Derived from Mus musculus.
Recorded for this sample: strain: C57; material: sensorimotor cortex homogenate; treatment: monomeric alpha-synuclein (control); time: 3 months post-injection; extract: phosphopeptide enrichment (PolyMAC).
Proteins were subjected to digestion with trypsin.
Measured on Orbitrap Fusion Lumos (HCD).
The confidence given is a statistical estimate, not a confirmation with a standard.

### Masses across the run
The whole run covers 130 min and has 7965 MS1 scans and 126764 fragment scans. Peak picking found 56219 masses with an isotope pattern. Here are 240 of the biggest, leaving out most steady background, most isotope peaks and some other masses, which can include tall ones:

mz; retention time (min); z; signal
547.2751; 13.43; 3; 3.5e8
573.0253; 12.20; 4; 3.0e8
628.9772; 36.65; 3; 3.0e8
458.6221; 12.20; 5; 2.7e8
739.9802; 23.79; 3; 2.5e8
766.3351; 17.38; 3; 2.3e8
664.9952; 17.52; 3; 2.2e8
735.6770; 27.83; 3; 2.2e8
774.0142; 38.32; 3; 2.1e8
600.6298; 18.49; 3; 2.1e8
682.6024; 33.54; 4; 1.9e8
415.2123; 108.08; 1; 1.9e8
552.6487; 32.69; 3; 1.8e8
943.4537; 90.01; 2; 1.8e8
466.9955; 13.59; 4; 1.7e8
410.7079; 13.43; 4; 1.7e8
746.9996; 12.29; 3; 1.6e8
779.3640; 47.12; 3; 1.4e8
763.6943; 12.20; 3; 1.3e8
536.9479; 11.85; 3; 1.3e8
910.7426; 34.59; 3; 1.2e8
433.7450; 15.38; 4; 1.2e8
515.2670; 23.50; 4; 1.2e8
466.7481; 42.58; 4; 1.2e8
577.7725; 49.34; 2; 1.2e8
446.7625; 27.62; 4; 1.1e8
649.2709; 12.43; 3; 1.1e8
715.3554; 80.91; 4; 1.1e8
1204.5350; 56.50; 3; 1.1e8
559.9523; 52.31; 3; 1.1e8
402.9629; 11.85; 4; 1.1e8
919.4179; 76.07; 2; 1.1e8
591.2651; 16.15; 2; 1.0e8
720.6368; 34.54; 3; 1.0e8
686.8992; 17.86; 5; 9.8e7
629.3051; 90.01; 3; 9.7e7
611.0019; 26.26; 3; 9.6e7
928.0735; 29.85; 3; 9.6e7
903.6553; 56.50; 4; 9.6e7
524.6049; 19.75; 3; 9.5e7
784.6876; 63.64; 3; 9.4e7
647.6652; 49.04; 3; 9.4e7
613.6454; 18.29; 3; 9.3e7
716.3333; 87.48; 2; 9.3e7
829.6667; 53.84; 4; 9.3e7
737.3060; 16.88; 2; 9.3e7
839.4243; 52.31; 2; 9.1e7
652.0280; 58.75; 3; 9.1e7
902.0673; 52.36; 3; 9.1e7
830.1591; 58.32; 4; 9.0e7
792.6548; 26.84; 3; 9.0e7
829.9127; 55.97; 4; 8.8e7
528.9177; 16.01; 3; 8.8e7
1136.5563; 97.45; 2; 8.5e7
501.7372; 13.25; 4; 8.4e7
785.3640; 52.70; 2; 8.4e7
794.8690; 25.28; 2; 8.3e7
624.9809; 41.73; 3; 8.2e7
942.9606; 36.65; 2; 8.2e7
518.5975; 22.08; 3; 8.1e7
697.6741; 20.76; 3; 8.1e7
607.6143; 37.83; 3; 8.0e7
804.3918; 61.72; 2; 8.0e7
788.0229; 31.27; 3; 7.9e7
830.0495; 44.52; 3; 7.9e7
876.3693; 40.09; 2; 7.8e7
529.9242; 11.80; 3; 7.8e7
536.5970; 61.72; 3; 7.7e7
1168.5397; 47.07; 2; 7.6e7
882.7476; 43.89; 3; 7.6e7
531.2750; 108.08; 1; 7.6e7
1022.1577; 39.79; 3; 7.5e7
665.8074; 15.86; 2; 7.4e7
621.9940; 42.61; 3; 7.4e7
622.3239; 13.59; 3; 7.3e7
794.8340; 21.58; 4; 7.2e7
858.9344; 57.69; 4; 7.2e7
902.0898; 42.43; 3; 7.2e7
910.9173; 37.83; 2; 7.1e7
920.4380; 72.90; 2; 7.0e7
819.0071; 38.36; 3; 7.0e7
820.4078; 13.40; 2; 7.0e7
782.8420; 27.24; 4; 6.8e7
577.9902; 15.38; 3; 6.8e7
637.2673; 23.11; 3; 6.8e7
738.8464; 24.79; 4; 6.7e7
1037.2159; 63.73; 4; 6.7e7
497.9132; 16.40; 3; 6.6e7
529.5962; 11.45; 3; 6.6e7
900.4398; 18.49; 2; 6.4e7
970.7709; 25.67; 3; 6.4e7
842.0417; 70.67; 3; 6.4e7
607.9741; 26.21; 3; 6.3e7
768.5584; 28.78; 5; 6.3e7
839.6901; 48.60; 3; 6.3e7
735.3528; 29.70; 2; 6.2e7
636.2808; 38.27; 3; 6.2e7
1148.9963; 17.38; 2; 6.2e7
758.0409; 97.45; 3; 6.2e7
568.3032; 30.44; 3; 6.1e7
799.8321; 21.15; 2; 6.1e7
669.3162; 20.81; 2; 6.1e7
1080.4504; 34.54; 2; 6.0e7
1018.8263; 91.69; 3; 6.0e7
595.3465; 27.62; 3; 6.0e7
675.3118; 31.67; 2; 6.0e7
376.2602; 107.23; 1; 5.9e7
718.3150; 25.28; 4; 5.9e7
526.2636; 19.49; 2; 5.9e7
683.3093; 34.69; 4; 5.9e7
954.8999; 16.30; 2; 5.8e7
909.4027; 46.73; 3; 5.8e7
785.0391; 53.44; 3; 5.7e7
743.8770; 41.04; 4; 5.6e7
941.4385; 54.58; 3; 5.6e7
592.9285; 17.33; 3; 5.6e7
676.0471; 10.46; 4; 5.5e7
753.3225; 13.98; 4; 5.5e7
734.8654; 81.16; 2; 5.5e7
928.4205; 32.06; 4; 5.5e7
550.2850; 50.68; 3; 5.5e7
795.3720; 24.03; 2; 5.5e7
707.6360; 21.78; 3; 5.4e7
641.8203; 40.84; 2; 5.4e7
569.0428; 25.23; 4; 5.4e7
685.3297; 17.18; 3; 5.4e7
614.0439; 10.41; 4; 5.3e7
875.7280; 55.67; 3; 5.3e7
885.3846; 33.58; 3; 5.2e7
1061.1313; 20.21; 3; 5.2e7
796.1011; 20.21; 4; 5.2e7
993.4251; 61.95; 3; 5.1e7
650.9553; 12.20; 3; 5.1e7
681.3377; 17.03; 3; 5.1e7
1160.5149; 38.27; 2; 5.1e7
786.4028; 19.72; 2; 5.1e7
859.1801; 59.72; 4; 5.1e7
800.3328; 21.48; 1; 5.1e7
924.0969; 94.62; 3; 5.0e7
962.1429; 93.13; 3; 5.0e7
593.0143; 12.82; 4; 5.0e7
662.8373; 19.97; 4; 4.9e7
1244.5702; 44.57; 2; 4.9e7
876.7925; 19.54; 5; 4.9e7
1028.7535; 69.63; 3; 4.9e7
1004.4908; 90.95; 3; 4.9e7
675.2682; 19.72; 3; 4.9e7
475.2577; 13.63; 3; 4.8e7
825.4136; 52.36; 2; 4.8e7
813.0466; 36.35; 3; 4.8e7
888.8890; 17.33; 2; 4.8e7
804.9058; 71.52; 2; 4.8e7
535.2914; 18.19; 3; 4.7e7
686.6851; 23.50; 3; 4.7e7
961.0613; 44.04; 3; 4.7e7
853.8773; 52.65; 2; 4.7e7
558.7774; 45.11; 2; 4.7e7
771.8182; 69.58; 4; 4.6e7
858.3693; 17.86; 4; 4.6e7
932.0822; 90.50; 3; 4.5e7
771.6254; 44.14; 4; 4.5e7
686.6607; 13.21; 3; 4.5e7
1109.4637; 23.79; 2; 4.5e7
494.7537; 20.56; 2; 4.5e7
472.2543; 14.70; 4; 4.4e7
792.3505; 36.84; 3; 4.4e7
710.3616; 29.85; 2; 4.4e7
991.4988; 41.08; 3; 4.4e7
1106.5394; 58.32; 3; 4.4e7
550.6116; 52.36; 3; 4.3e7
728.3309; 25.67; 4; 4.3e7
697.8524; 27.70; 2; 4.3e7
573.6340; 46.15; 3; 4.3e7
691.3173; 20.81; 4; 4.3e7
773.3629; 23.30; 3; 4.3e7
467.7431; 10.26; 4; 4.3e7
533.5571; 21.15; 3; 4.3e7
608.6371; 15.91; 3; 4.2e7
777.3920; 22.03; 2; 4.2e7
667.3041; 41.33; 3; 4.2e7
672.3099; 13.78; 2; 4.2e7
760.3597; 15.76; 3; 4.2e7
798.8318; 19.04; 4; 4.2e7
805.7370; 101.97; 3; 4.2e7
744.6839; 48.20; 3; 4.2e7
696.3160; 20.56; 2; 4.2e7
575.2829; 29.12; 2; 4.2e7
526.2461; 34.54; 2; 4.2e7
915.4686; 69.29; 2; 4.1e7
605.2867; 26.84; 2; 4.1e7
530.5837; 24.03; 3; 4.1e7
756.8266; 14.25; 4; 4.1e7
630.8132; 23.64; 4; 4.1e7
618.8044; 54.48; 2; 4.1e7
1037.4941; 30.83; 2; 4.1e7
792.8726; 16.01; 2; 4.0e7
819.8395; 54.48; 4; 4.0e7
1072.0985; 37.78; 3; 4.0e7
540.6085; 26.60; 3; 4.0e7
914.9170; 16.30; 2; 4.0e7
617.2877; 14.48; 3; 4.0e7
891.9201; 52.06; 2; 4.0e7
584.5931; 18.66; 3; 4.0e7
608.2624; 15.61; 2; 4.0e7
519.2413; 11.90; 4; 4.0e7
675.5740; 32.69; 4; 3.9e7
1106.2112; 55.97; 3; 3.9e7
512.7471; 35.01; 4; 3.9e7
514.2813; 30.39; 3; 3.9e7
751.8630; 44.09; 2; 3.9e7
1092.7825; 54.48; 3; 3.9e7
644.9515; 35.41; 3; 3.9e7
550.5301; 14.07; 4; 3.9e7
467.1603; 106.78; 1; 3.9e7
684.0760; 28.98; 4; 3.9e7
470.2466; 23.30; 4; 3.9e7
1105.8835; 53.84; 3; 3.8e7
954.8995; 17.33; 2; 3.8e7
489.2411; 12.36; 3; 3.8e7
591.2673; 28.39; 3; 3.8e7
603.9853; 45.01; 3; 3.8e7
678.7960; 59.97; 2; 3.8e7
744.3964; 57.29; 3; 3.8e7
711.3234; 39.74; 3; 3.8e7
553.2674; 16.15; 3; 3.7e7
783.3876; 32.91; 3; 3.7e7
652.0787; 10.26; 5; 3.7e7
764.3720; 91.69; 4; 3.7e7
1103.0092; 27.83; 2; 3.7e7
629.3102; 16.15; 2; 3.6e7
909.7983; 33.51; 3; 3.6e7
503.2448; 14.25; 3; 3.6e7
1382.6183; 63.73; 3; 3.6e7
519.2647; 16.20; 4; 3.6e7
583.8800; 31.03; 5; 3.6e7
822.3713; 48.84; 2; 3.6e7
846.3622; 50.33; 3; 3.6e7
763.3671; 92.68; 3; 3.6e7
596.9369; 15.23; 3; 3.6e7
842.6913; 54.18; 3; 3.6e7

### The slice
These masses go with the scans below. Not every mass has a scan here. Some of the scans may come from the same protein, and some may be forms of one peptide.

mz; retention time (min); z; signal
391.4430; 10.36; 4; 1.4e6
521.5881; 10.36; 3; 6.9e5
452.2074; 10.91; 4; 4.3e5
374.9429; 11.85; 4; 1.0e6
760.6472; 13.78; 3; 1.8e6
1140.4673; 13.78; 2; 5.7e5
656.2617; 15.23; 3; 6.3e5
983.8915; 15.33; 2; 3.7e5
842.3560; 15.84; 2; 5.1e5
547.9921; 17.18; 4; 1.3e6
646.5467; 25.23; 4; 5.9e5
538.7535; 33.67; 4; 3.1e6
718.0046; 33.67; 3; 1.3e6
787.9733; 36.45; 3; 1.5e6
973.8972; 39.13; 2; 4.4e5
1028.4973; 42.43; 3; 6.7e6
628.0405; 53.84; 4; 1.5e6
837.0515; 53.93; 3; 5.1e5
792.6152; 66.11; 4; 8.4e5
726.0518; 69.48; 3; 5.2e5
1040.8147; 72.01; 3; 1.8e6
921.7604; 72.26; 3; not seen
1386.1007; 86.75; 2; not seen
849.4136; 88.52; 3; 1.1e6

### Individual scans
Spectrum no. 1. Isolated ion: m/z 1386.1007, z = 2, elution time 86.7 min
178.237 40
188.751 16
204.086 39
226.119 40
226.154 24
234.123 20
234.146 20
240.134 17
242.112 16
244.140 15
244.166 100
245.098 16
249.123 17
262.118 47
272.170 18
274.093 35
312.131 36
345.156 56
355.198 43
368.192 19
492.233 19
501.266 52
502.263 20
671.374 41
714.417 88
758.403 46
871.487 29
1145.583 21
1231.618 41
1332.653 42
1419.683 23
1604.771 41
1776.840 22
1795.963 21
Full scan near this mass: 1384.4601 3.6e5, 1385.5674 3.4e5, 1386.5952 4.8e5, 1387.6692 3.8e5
Annotated peaks:
m/z 244.17: y2
m/z 501.27: y5
m/z 671.37: y7
m/z 758.40: y8
m/z 871.49: y9
m/z 1231.62: y13
m/z 1332.65: y14
m/z 1419.68: y15
m/z 262.12: b2
m/z 226.15: y2-H2O
m/z 355.20: y3-H2O
m/z 345.16: b3-H2O
m/z 234.12: a2
m/z 249.12: internal-FT
Possible peptides:
- NFTFNDDFS[Phospho]PSSTSSADLSGLGAEPK [60%]
- NFT[Phospho]FNDDFSPSSTSSADLSGLGAEPK [15%]
- NFTFNDDFSPS[Phospho]STSSADLSGLGAEPK [10%]
Source protein: Neurabin-1 (Ppp1r9a, Q7TN74)

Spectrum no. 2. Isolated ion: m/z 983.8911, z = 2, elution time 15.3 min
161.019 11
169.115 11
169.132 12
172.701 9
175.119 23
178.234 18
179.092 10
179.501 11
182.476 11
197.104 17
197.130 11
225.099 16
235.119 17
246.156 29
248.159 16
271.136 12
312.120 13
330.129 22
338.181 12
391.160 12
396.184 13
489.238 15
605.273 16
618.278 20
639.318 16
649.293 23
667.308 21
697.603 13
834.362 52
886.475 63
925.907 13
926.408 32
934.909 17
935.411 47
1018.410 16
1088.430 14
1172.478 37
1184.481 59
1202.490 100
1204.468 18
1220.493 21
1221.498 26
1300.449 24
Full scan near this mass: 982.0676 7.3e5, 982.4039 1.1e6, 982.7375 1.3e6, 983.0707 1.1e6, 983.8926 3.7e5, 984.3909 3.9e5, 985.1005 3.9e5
Annotated peaks:
m/z 175.12: y1
m/z 246.16: y2
m/z 489.24: y4
m/z 618.28: y5
m/z 834.36: y7
m/z 1300.45: y11
m/z 330.13: b3
m/z 667.31: b6
m/z 1018.41: y9-H3PO4
m/z 1202.49: y11-H3PO4
m/z 312.12: b3-H2O
m/z 649.29: b6-H2O
m/z 934.91: p-H3PO4++
m/z 338.18: internal-LSH
Possible peptides:
- EAELSHPSS[Phospho]DSEENEAR [80%]
- EAELSHPS[Phospho]SDSEENEAR [15%]
Source protein: Transient receptor potential cation channel subfamily M member 3 (Trpm3, J9SQF3)

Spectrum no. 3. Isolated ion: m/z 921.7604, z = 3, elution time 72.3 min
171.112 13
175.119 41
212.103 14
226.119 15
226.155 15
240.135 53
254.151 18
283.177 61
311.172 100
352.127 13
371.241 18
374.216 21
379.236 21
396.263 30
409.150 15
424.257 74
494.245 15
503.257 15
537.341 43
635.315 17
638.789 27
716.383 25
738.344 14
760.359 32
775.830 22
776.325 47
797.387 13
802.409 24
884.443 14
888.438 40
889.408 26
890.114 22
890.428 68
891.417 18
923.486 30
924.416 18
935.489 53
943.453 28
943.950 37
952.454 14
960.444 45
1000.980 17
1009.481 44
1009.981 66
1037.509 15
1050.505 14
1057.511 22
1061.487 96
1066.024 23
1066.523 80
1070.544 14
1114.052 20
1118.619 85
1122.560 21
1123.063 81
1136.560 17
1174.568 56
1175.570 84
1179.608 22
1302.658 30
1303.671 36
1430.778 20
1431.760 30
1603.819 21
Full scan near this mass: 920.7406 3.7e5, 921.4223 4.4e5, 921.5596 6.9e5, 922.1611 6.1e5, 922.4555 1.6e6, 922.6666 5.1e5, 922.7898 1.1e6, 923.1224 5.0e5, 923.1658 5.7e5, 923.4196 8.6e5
Annotated peaks:
m/z 175.12: y1
m/z 1603.82: y14
m/z 802.41: y14++
m/z 923.49: y16++
m/z 1050.51: y18++
m/z 635.32: y5-NH3
m/z 1175.57: y22-H3PO4++
m/z 240.14: b3-H2O
m/z 1061.49: b12-H3PO4
Possible peptides:
- VTGGSSSSSS[Phospho]ELSTPEKPPSQRFSSR via the M+1 peak [15%]
- VTGGSSSSS[Phospho]SELSTPEKPPSQRFSSR via the M+1 peak [15%]
- VTGGSS[Phospho]SSSSELSTPEKPPSQRFSSR via the M+1 peak [10%]
- VTGGSSS[Phospho]SSSELSTPEKPPSQRFSSR via the M+1 peak [5%]
Source protein: Hamartin (Tsc1, Q9EP53), if the peptide is right

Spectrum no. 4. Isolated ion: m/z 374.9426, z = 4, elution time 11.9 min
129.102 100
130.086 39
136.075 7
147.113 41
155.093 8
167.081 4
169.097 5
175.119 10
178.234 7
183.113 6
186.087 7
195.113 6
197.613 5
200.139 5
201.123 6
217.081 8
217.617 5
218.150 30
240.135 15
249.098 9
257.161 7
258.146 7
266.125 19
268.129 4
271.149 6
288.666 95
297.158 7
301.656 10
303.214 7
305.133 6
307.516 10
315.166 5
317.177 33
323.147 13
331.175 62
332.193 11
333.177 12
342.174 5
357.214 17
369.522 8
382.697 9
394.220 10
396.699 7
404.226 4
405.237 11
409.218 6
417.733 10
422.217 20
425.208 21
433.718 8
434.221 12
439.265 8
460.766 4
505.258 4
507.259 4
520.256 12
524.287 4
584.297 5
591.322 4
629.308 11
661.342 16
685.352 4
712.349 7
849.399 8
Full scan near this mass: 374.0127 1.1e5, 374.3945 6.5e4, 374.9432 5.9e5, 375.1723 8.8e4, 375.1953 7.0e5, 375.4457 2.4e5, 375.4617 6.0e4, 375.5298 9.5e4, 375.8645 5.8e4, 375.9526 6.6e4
Annotated peaks:
m/z 147.11: y1
m/z 218.15: y2
m/z 333.18: y3
m/z 434.22: y4
m/z 217.62: y4++
m/z 849.40: b7
m/z 425.21: b7++
m/z 129.10: y1-H2O
m/z 130.09: y1-NH3
m/z 200.14: y2-H2O
m/z 201.12: y2-NH3
m/z 315.17: y3-H2O
m/z 169.10: b2-NH3
m/z 591.32: b11-H3PO4++
Possible peptides:
- KGS[Phospho]DKRPTLTDAK [55%]
- KGSDKRPT[Phospho]LTDAK [30%]
Source protein: Diacylglycerol kinase beta (Dgkb, Q6NS52)

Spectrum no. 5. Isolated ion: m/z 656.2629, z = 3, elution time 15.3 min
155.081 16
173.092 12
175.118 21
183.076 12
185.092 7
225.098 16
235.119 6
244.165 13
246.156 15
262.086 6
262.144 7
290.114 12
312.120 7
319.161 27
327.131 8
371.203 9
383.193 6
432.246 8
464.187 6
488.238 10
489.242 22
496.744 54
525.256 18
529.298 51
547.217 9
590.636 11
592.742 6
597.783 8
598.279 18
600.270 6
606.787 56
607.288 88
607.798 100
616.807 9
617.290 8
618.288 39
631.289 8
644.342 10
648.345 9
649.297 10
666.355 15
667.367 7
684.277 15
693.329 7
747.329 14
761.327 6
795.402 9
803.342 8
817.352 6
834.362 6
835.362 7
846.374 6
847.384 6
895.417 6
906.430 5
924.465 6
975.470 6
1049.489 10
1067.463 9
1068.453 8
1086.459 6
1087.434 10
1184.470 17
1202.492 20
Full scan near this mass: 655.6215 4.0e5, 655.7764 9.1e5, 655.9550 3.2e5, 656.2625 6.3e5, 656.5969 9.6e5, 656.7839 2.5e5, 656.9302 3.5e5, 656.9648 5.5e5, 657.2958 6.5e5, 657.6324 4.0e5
Annotated peaks:
m/z 175.12: y1
m/z 246.16: y2
m/z 489.24: y4
m/z 618.29: y5
m/z 747.33: y6
m/z 834.36: y7
m/z 600.27: y5-H2O
m/z 1202.49: y11-H3PO4
m/z 183.08: b2-H2O
m/z 312.12: b3-H2O
m/z 649.30: b6-H2O
m/z 173.09: a2
Possible peptides:
- EAELSHPSS[Phospho]DSEENEAR [45%]
- EAELSHPS[Phospho]SDSEENEAR [25%]
- EAELS[Phospho]HPSSDSEENEAR [15%]
Source protein: Transient receptor potential cation channel subfamily M member 3 (Trpm3, J9SQF3)

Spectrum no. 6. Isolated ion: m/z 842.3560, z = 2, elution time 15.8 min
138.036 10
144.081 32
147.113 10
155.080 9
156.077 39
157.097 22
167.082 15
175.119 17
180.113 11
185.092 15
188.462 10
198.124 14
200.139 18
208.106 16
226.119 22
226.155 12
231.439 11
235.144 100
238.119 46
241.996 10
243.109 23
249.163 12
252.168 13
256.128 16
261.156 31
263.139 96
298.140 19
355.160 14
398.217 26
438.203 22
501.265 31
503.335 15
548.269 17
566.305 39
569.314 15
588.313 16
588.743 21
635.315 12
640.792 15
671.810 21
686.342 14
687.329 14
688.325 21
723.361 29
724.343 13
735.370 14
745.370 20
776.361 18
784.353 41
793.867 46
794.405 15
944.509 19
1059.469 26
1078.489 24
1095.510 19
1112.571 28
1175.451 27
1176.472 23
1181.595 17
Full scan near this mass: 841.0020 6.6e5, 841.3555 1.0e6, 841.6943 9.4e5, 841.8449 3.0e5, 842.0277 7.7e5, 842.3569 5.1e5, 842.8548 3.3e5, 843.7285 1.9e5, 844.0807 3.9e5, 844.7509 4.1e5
Annotated peaks:
m/z 147.11: y1
m/z 261.16: y2
m/z 398.22: y3
m/z 566.31: y5
m/z 263.14: b2
m/z 235.14: a2
Possible peptides:
- VYISS[Phospho]PHSS[Phospho]PAHNK [50%]
- VYIS[Phospho]SPHSS[Phospho]PAHNK [15%]
- VYIS[Phospho]S[Phospho]PHSSPAHNK [10%]
- VYISSPHS[Phospho]S[Phospho]PAHNK [10%]
Source protein: WD repeat-containing protein 11 (Wdr11, Q8K1X1)

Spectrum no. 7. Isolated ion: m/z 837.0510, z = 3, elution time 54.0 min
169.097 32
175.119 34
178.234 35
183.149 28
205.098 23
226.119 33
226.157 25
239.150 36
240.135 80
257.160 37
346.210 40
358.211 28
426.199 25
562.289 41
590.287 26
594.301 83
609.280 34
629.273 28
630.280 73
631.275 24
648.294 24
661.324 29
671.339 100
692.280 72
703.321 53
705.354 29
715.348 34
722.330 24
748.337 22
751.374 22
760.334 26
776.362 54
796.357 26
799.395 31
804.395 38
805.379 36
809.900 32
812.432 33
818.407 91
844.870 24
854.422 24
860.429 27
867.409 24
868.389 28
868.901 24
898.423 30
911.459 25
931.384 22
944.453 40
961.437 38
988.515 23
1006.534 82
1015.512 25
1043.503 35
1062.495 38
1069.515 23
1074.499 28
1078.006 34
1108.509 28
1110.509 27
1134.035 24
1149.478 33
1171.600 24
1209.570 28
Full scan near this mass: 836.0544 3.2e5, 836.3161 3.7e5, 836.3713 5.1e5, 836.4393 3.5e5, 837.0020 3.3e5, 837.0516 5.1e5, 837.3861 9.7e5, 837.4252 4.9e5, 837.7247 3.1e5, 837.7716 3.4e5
Annotated peaks:
m/z 346.21: y3
m/z 562.29: y5
m/z 812.43: y7
m/z 1006.53: y9
m/z 867.41: y14++
m/z 257.16: b2
m/z 590.29: b5
m/z 661.32: b6
m/z 776.36: b7
m/z 988.52: y9-H2O
m/z 818.41: y14-H3PO4++
m/z 1078.01: y19-H3PO4++
m/z 239.15: b2-H2O
m/z 240.14: b2-NH3
m/z 703.32: b12-H3PO4++
m/z 868.90: b15-H3PO4++
m/z 804.40: p-H3PO4+++
Possible peptides:
- KQAFDADPC[Carbamidomethyl]RFS[Phospho]PPHLTDAQK [90%]
Source protein: Rho GTPase-activating protein 20 (Arhgap20, Q6IFT4)

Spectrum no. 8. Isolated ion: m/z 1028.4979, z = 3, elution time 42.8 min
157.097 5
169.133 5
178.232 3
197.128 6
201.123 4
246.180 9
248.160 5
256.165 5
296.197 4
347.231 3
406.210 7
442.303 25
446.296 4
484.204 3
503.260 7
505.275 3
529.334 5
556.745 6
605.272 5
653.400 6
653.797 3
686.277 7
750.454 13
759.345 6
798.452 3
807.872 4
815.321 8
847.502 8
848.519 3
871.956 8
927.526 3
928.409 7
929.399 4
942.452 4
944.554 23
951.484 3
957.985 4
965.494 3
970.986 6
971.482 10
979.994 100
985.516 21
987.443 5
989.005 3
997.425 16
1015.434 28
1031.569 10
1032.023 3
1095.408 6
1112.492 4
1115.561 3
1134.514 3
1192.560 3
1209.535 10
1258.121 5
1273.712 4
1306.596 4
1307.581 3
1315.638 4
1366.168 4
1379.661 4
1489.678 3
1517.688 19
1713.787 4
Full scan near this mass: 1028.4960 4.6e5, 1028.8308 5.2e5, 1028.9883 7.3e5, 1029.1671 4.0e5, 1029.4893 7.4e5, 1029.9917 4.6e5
Annotated peaks:
m/z 928.41: y7
m/z 1015.43: y8
m/z 1112.49: y9
m/z 556.75: y9++
m/z 1209.54: y10
m/z 605.27: y10++
m/z 997.43: y8-H2O
Possible peptides:
- KGQDDKVLVATC[Carbamidomethyl]TSANGKPPSAVS[Phospho]WETR via the M+1 peak [35%]
- KGQDDKVLVATC[Carbamidomethyl]TSANGKPPSAVSWET[Phospho]R via the M+1 peak [15%]
Source protein: Nectin-1 (Nectin1, Q9JKF6), if the peptide is right

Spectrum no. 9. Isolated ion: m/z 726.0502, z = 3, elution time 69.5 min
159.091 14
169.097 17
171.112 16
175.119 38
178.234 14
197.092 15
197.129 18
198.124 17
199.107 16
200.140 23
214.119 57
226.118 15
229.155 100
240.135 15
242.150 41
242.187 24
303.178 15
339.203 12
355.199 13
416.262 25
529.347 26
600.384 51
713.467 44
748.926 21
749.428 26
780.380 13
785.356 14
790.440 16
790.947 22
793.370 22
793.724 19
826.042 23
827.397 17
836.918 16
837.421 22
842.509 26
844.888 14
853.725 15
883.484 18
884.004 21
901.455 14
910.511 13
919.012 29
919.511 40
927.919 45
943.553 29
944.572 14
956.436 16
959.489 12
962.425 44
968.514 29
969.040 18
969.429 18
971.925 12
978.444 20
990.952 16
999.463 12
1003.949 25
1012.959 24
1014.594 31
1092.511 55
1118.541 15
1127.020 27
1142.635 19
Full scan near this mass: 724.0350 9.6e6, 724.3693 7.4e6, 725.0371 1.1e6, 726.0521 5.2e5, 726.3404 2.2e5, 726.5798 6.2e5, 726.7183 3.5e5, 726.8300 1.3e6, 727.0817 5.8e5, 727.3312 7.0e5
Annotated peaks:
m/z 175.12: y1
m/z 303.18: y2
m/z 416.26: y3
m/z 529.35: y4
m/z 600.38: y5
m/z 713.47: y6
m/z 842.51: y7
m/z 943.55: y8
m/z 1014.59: y9
m/z 748.93: y13++
m/z 242.15: b3
m/z 790.44: y14-H3PO4++
m/z 919.01: y17-H3PO4++
m/z 959.49: y17-NH3++
m/z 355.20: internal-PEK
m/z 749.43: y13++ isotope
m/z 790.95: y14-H3PO4++ isotope
m/z 919.51: y17-H3PO4++ isotope
Possible peptides:
- AAVASVT[Phospho]PEKQATELALLQR [95%]
Source protein: Rho guanine nucleotide exchange factor 2 (Arhgef2, Q60875)

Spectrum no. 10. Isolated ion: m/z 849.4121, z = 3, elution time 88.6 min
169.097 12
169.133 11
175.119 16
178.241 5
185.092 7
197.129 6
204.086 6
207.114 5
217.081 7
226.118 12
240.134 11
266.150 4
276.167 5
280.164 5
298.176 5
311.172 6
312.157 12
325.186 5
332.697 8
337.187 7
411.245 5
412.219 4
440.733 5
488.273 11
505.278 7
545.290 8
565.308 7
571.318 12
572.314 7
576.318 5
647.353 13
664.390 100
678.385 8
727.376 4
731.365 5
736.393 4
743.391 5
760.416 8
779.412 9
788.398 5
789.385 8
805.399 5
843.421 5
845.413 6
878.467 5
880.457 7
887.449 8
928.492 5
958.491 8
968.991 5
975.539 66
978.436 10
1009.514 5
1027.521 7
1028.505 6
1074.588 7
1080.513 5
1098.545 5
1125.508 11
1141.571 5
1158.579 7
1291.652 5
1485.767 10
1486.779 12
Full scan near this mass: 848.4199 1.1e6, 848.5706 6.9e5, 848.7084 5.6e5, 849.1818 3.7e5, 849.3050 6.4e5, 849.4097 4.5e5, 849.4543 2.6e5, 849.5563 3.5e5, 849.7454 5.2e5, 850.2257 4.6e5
Annotated peaks:
m/z 175.12: y1
m/z 411.25: y3
m/z 664.39: y6
m/z 332.70: y6++
m/z 779.41: y7
m/z 878.47: y8
m/z 975.54: y9
m/z 488.27: y9++
m/z 1074.59: y10
m/z 1141.57: y21++
m/z 978.44: b9
m/z 1125.51: b10
m/z 647.35: y6-NH3
m/z 565.31: b6-H3PO4
m/z 678.39: b7-H3PO4
m/z 880.46: b9-H3PO4
m/z 440.73: b9-H3PO4++
m/z 1027.52: b10-H3PO4
m/z 1158.58: b11-H3PO4
m/z 843.42: p-H2O+++
m/z 169.13: internal-VP-CO
m/z 197.13: internal-VP
m/z 217.08: internal-TD
m/z 312.16: internal-DVP
Possible peptides:
- S[Phospho]PNKGVLSDFMTDVPVDPGVVHR [90%]
- SPNKGVLS[Phospho]DFMTDVPVDPGVVHR [10%]
Source protein: Tumor protein D54 (Tpd52l2, Q9CYZ2)

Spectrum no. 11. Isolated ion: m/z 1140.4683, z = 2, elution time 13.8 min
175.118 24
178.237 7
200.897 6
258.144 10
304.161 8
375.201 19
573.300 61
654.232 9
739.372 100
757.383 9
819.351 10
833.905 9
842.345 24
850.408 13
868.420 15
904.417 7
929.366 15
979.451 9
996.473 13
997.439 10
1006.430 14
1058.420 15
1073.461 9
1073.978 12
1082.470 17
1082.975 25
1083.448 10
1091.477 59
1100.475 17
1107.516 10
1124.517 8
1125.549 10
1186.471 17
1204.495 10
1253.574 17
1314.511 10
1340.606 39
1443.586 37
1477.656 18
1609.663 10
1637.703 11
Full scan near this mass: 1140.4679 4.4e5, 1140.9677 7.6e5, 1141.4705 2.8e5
Annotated peaks:
m/z 175.12: y1
m/z 304.16: y2
m/z 375.20: y3
m/z 573.30: y5
m/z 258.14: b3
m/z 842.35: b8
m/z 929.37: b9
m/z 1058.42: b10
m/z 1186.47: b11
m/z 1443.59: b13
m/z 739.37: y7-H3PO4
m/z 819.35: y7-H2O
m/z 868.42: y8-H3PO4
m/z 996.47: y9-H3PO4
m/z 1124.52: y10-H3PO4
m/z 1204.50: y10-H2O
m/z 1253.57: y11-H3PO4
m/z 1340.61: y12-H3PO4
m/z 1477.66: y13-H3PO4
m/z 1637.70: y14-H3PO4
m/z 1006.43: y18-H3PO4++
m/z 1609.66: b15-H3PO4
m/z 1091.48: p-H3PO4++
Possible peptides:
- VASAESC[Carbamidomethyl]HSEQQEPS[Phospho]PTAER [99%]
Source protein: Alpha- and gamma-adaptin-binding protein p34 (Aagab, Q8R2R3)

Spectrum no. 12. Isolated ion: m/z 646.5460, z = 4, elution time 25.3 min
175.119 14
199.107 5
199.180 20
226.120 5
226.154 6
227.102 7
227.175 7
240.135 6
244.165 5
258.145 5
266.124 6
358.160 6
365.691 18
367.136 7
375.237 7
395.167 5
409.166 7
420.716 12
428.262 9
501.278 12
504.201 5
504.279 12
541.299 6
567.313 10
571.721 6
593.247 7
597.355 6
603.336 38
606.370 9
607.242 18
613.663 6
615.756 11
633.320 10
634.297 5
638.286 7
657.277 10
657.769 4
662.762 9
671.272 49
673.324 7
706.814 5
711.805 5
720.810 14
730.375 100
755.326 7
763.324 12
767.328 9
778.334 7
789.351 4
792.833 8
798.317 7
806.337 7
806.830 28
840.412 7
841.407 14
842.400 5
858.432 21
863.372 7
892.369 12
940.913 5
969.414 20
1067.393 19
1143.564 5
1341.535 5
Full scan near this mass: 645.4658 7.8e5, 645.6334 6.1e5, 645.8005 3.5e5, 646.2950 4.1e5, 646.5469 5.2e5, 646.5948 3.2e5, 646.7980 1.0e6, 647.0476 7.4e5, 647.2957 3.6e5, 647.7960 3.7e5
Annotated peaks:
m/z 175.12: y1
m/z 375.24: y3
m/z 504.28: y4
m/z 633.32: y5
m/z 730.38: y6
m/z 365.69: y6++
m/z 858.43: y7
m/z 1143.56: y10
m/z 367.14: b3
m/z 504.20: b4
m/z 571.72: b11++
m/z 607.24: b12++
m/z 1341.54: b13
m/z 671.27: b13++
m/z 720.81: b14++
m/z 806.83: b16++
m/z 863.37: b17++
m/z 841.41: y7-NH3
m/z 420.72: y7-H2O++
m/z 662.76: b13-NH3++
m/z 711.81: b14-H2O++
m/z 798.32: b16-NH3++
m/z 199.11: internal-PE-CO
m/z 226.12: internal-QP
m/z 227.10: internal-PE
m/z 266.12: internal-HQ
Possible peptides:
- DNHHQGSHGDGAQVN[Deamidated]GIQPEEISR [95%]
Source protein: General vesicular transport factor p115 (Uso1, Q9Z1Z0)

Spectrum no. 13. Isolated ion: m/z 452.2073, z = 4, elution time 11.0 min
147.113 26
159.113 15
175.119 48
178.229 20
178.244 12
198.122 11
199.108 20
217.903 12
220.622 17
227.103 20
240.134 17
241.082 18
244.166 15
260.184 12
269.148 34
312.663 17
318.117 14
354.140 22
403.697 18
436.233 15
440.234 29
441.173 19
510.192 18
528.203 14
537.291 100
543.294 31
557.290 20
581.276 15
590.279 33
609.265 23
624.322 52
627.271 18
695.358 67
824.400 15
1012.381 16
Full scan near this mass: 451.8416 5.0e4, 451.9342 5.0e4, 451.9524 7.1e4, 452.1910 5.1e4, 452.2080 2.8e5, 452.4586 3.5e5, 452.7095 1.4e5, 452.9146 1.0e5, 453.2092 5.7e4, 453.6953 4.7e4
Annotated peaks:
m/z 175.12: y1
m/z 440.23: y3
m/z 220.62: y3++
m/z 537.29: y4
m/z 269.15: y4++
m/z 624.32: y5
m/z 312.66: y5++
m/z 695.36: y6
m/z 824.40: y7
m/z 590.28: y10++
m/z 627.27: b6
m/z 403.70: y7-H2O++
m/z 581.28: y10-H2O++
m/z 609.27: b6-H2O
m/z 159.11: a2
m/z 199.11: internal-PE-CO
m/z 227.10: internal-PE
m/z 354.14: internal-SEH
m/z 441.17: internal-SEHS
Possible peptides:
- VSEHSSPEEEASPHQR [90%]
Source protein: Protein phosphatase 1 regulatory subunit 1B (Ppp1r1b, Q60829)

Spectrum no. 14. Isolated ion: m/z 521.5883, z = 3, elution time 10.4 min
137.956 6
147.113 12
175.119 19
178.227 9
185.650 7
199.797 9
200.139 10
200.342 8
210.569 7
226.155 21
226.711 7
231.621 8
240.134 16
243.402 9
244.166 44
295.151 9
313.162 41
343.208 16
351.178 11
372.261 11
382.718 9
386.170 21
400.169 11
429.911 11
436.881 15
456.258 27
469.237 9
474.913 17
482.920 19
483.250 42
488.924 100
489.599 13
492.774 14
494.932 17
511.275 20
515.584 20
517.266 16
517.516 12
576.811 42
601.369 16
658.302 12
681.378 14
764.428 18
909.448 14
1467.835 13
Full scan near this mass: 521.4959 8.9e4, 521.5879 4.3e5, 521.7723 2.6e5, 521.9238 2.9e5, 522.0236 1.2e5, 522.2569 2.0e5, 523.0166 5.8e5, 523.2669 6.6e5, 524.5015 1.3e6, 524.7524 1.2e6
Annotated peaks:
m/z 147.11: y1
m/z 244.17: y2
m/z 372.26: y3
m/z 601.37: y5
m/z 764.43: y6
m/z 382.72: y6++
m/z 576.81: y10++
m/z 400.17: b7++
m/z 226.16: y2-H2O
m/z 313.16: b3-H3PO4
m/z 351.18: b7-H3PO4++
m/z 488.92: p-H3PO4+++
m/z 515.58: p-H2O+++
Possible peptides:
- RSS[Phospho]PPGHYTQKPK [85%]
- RS[Phospho]SPPGHYTQKPK [15%]
Source protein: OCIA domain-containing protein 1 (Ociad1, Q9CRD0)

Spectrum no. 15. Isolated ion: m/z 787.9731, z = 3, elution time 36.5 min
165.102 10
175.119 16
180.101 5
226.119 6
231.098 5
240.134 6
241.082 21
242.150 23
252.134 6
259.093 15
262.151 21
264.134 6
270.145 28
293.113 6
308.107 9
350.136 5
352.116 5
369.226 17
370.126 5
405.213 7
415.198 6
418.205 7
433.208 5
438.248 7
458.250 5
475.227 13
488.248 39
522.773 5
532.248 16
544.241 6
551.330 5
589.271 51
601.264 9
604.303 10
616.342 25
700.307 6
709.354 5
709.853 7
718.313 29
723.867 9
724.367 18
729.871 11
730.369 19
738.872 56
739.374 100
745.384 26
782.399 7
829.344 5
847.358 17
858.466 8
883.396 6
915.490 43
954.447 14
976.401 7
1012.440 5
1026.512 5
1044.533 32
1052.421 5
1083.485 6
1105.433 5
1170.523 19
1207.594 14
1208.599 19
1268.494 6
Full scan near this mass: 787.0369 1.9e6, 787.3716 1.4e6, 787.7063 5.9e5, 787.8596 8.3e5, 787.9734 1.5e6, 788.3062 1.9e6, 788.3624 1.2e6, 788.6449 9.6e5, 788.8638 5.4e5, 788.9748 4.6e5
Annotated peaks:
m/z 175.12: y1
m/z 418.21: y4
m/z 475.23: y5
m/z 532.25: y6
m/z 589.27: y7
m/z 718.31: y8
m/z 847.36: y9
m/z 976.40: y10
m/z 1105.43: y11
m/z 226.12: b3
m/z 700.31: y8-H2O
m/z 829.34: y9-H2O
Possible peptides:
- AGPLGGSS[Phospho]YEEEEEEEGGGGGER [35%]
- AGPLGGS[Phospho]SYEEEEEEEGGGGGER [35%]
- AGPLGGSSY[Phospho]EEEEEEEGGGGGER [20%]
Source protein: Nectin-1 (Nectin1, Q9JKF6)

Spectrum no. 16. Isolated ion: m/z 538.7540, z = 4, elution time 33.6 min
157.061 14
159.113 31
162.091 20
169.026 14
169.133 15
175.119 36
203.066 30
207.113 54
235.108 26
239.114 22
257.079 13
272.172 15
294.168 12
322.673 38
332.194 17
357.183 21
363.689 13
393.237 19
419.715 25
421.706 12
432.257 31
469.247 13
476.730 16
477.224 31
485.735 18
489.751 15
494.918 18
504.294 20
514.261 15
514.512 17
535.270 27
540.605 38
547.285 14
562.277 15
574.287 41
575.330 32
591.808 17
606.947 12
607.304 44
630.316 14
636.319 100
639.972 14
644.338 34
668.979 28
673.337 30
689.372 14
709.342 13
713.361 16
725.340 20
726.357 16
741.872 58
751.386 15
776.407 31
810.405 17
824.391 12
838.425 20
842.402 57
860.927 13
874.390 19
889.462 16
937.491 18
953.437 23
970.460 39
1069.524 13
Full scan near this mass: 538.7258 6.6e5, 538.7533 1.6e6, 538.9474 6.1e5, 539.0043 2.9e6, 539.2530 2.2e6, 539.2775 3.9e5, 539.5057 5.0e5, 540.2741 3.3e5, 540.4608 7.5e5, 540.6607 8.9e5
Annotated peaks:
m/z 175.12: y1
m/z 432.26: y3
m/z 547.29: y4
m/z 644.34: y5
m/z 322.67: y5++
m/z 606.95: y14+++
m/z 639.97: y15+++
m/z 668.98: y16+++
m/z 235.11: b2
m/z 709.34: b6
m/z 713.36: y6-H3PO4
m/z 357.18: y6-H3PO4++
m/z 842.40: y7-H3PO4
m/z 421.71: y7-H3PO4++
m/z 970.46: y8-H3PO4
m/z 485.74: y8-H3PO4++
m/z 1069.52: y9-H3PO4
m/z 535.27: y9-H3PO4++
m/z 591.81: y10-H3PO4++
m/z 673.34: y11-H3PO4++
m/z 741.87: y12-H3PO4++
m/z 810.41: y13-H3PO4++
m/z 860.93: y14-H3PO4++
m/z 207.11: a2
m/z 514.26: p-H3PO4++++
m/z 239.11: internal-TH
m/z 514.51: p-H3PO4++++ isotope
Possible peptides:
- FSVTHHYLVQES[Phospho]PDKER [99%]
Source protein: Rab3 GTPase-activating protein catalytic subunit (Rab3gap1, Q80UJ7)

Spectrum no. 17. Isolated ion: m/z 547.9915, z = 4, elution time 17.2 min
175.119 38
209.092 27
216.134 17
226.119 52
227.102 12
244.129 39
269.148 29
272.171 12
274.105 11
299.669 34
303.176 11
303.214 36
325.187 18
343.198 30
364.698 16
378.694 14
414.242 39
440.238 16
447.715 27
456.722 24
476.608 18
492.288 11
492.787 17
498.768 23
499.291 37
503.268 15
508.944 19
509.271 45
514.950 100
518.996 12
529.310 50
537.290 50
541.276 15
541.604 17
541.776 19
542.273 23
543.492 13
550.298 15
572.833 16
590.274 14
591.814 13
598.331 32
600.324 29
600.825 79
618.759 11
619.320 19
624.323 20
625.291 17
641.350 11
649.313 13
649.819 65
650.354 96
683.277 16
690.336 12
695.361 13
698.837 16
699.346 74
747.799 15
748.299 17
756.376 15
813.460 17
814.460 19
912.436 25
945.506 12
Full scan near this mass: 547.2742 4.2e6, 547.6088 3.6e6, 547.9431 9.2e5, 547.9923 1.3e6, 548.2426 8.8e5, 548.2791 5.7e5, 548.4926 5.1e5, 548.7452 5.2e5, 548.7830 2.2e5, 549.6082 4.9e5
Relative to scan 13, this peptide measures about 383.14 Da heavier. Shared peaks include scan 13's y1, y3, y4, y4++, y5, y6 and y10++.
Annotated peaks:
m/z 175.12: y1
m/z 303.18: y2
m/z 440.24: y3
m/z 537.29: y4
m/z 269.15: y4++
m/z 624.32: y5
m/z 695.36: y6
m/z 590.27: y10++
m/z 619.32: b5
m/z 756.38: b6
m/z 378.69: b6++
m/z 618.76: b10++
m/z 683.28: b11++
m/z 747.80: b12++
m/z 912.44: b8-H3PO4
m/z 456.72: b8-H3PO4++
m/z 543.49: p-H2O++++
m/z 748.30: b12++ isotope
Possible peptides:
- FRVSEHSS[Phospho]PEEEASPHQR [75%]
- FRVSEHS[Phospho]SPEEEASPHQR [25%]
Source protein: Protein phosphatase 1 regulatory subunit 1B (Ppp1r1b, Q60829)

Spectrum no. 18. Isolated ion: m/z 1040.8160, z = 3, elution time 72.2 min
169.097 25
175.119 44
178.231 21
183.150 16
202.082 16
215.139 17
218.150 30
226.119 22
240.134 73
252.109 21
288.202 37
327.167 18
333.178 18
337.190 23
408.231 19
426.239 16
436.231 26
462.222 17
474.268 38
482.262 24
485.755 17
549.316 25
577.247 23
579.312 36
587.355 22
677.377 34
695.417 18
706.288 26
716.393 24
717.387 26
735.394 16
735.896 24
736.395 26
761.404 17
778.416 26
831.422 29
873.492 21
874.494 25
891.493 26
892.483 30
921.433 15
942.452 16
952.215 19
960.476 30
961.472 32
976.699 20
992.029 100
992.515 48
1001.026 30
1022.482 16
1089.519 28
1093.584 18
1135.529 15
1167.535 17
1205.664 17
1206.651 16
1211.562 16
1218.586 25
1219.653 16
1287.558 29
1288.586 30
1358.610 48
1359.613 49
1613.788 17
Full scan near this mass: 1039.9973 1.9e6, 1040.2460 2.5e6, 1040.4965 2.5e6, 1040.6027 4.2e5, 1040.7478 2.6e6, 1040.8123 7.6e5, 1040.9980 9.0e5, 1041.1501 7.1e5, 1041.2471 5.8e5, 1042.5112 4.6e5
Annotated peaks:
m/z 175.12: y1
m/z 288.20: y2
m/z 474.27: y4
m/z 587.36: y5
m/z 716.39: y6
m/z 831.42: y7
m/z 960.48: y8
m/z 1089.52: y9
m/z 436.23: b4
m/z 549.32: b5
m/z 677.38: b6
m/z 778.42: b7
m/z 891.49: b8
m/z 1205.66: b11
m/z 942.45: y8-H2O
m/z 1287.56: y11-H3PO4
m/z 1358.61: y12-H3PO4
m/z 761.40: b7-NH3
m/z 873.49: b8-H2O
m/z 874.49: b8-NH3
m/z 961.47: y8 isotope
m/z 1359.61: y12-H3PO4 isotope
Possible peptides:
- AVQHLQTISNLSENQAS[Phospho]EEEDELGELR via the M+1 peak [99%]
Source protein: Protein phosphatase 1 regulatory subunit 1B (Ppp1r1b, Q60829)

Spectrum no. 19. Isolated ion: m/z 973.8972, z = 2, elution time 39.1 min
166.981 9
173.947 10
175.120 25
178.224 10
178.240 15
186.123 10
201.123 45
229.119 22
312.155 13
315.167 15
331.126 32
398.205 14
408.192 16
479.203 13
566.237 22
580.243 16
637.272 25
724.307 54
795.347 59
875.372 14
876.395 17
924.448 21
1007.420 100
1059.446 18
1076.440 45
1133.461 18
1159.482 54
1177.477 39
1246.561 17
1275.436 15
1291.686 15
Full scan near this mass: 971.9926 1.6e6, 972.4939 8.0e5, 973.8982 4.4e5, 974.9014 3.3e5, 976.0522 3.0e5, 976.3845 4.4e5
Annotated peaks:
m/z 175.12: y1
m/z 479.20: y4
m/z 566.24: y5
m/z 637.27: y6
m/z 724.31: y7
m/z 795.35: y8
m/z 1007.42: y10
m/z 229.12: b2
m/z 1076.44: y11-H3PO4
m/z 312.16: b3-H2O
m/z 201.12: a2
m/z 331.13: internal-TGGD
Possible peptides:
- DLTGGDLTS[Phospho]PDASASSC[Carbamidomethyl]GR [98%]
Source protein: Neurabin-1 (Ppp1r9a, Q7TN74)

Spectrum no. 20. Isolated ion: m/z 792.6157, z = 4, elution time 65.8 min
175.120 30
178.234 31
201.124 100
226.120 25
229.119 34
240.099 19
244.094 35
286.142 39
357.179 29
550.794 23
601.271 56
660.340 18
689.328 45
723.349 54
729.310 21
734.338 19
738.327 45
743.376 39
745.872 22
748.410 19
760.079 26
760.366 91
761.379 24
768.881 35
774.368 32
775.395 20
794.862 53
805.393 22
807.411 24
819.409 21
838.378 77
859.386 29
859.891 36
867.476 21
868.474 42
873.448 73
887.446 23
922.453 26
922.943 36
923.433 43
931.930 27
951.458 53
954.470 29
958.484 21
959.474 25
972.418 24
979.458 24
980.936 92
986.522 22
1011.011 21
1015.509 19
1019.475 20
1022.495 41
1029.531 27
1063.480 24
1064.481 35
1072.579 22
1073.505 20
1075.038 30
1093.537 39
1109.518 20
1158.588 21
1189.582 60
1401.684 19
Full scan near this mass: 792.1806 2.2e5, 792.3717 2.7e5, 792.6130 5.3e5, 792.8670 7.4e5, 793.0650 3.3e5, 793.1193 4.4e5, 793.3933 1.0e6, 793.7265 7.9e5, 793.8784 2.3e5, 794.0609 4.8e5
Annotated peaks: no ion series assigned
Possible peptides: no reliable match

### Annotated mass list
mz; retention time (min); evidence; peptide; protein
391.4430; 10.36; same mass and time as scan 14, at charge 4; RSS[Phospho]PPGHYTQKPK (site uncertain); Ociad1
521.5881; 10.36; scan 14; RSS[Phospho]PPGHYTQKPK (site uncertain); Ociad1
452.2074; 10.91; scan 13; VSEHSSPEEEASPHQR; Ppp1r1b
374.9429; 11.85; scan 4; KGS[Phospho]DKRPTLTDAK (site uncertain); Dgkb
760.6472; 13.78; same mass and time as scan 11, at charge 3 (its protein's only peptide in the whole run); VASAESC[Carbamidomethyl]HSEQQEPS[Phospho]PTAER; Aagab (rests on one peptide)
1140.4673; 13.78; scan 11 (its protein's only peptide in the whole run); VASAESC[Carbamidomethyl]HSEQQEPS[Phospho]PTAER; Aagab (rests on one peptide)
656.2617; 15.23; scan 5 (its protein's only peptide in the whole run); EAELSHPSS[Phospho]DSEENEAR (site uncertain); Trpm3 (rests on one peptide)
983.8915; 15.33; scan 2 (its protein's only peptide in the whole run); EAELSHPSS[Phospho]DSEENEAR (site uncertain); Trpm3 (rests on one peptide)
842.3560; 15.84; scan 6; VYISS[Phospho]PHSS[Phospho]PAHNK (site uncertain); Wdr11
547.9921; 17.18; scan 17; FRVSEHSS[Phospho]PEEEASPHQR (site uncertain); Ppp1r1b
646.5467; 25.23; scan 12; DNHHQGSHGDGAQVN[Deamidated]GIQPEEISR; Uso1
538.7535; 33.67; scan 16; FSVTHHYLVQES[Phospho]PDKER; Rab3gap1
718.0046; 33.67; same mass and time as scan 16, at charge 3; FSVTHHYLVQES[Phospho]PDKER; Rab3gap1
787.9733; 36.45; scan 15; AGPLGGSS[Phospho]YEEEEEEEGGGGGER (site uncertain); Nectin1
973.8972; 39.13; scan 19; DLTGGDLTS[Phospho]PDASASSC[Carbamidomethyl]GR; Ppp1r9a
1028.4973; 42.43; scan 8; KGQDDKVLVATC[Carbamidomethyl]TSANGKPPSAVS[Phospho]WETR via the M+1 peak (only a guess); Nectin1, if the peptide is right
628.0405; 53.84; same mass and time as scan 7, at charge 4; KQAFDADPC[Carbamidomethyl]RFS[Phospho]PPHLTDAQK; Arhgap20
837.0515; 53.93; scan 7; KQAFDADPC[Carbamidomethyl]RFS[Phospho]PPHLTDAQK; Arhgap20
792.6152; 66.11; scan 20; unknown; -
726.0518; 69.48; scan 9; AAVASVT[Phospho]PEKQATELALLQR; Arhgef2
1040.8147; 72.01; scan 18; AVQHLQTISNLSENQAS[Phospho]EEEDELGELR via the M+1 peak; Ppp1r1b
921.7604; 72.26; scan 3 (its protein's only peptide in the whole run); VTGGSSSSSS[Phospho]ELSTPEKPPSQRFSSR via the M+1 peak (only a guess); Tsc1, if the peptide is right (rests on one peptide)
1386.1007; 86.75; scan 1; NFTFNDDFS[Phospho]PSSTSSADLSGLGAEPK (site uncertain); Ppp1r9a
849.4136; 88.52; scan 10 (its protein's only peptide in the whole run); S[Phospho]PNKGVLSDFMTDVPVDPGVVHR (site uncertain); Tpd52l2 (rests on one peptide)

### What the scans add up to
- Scans 1 and 19: 2 peptides of Neurabin-1 (Ppp1r9a, Q7TN74). These scans cover residues 364-382 and 921-946 of its 1095 residues.
- Scans 13, 17 and 18: 3 peptides of Protein phosphatase 1 regulatory subunit 1B (Ppp1r1b, Q60829). These scans cover residues 39-56 and 81-107 of its 194 residues.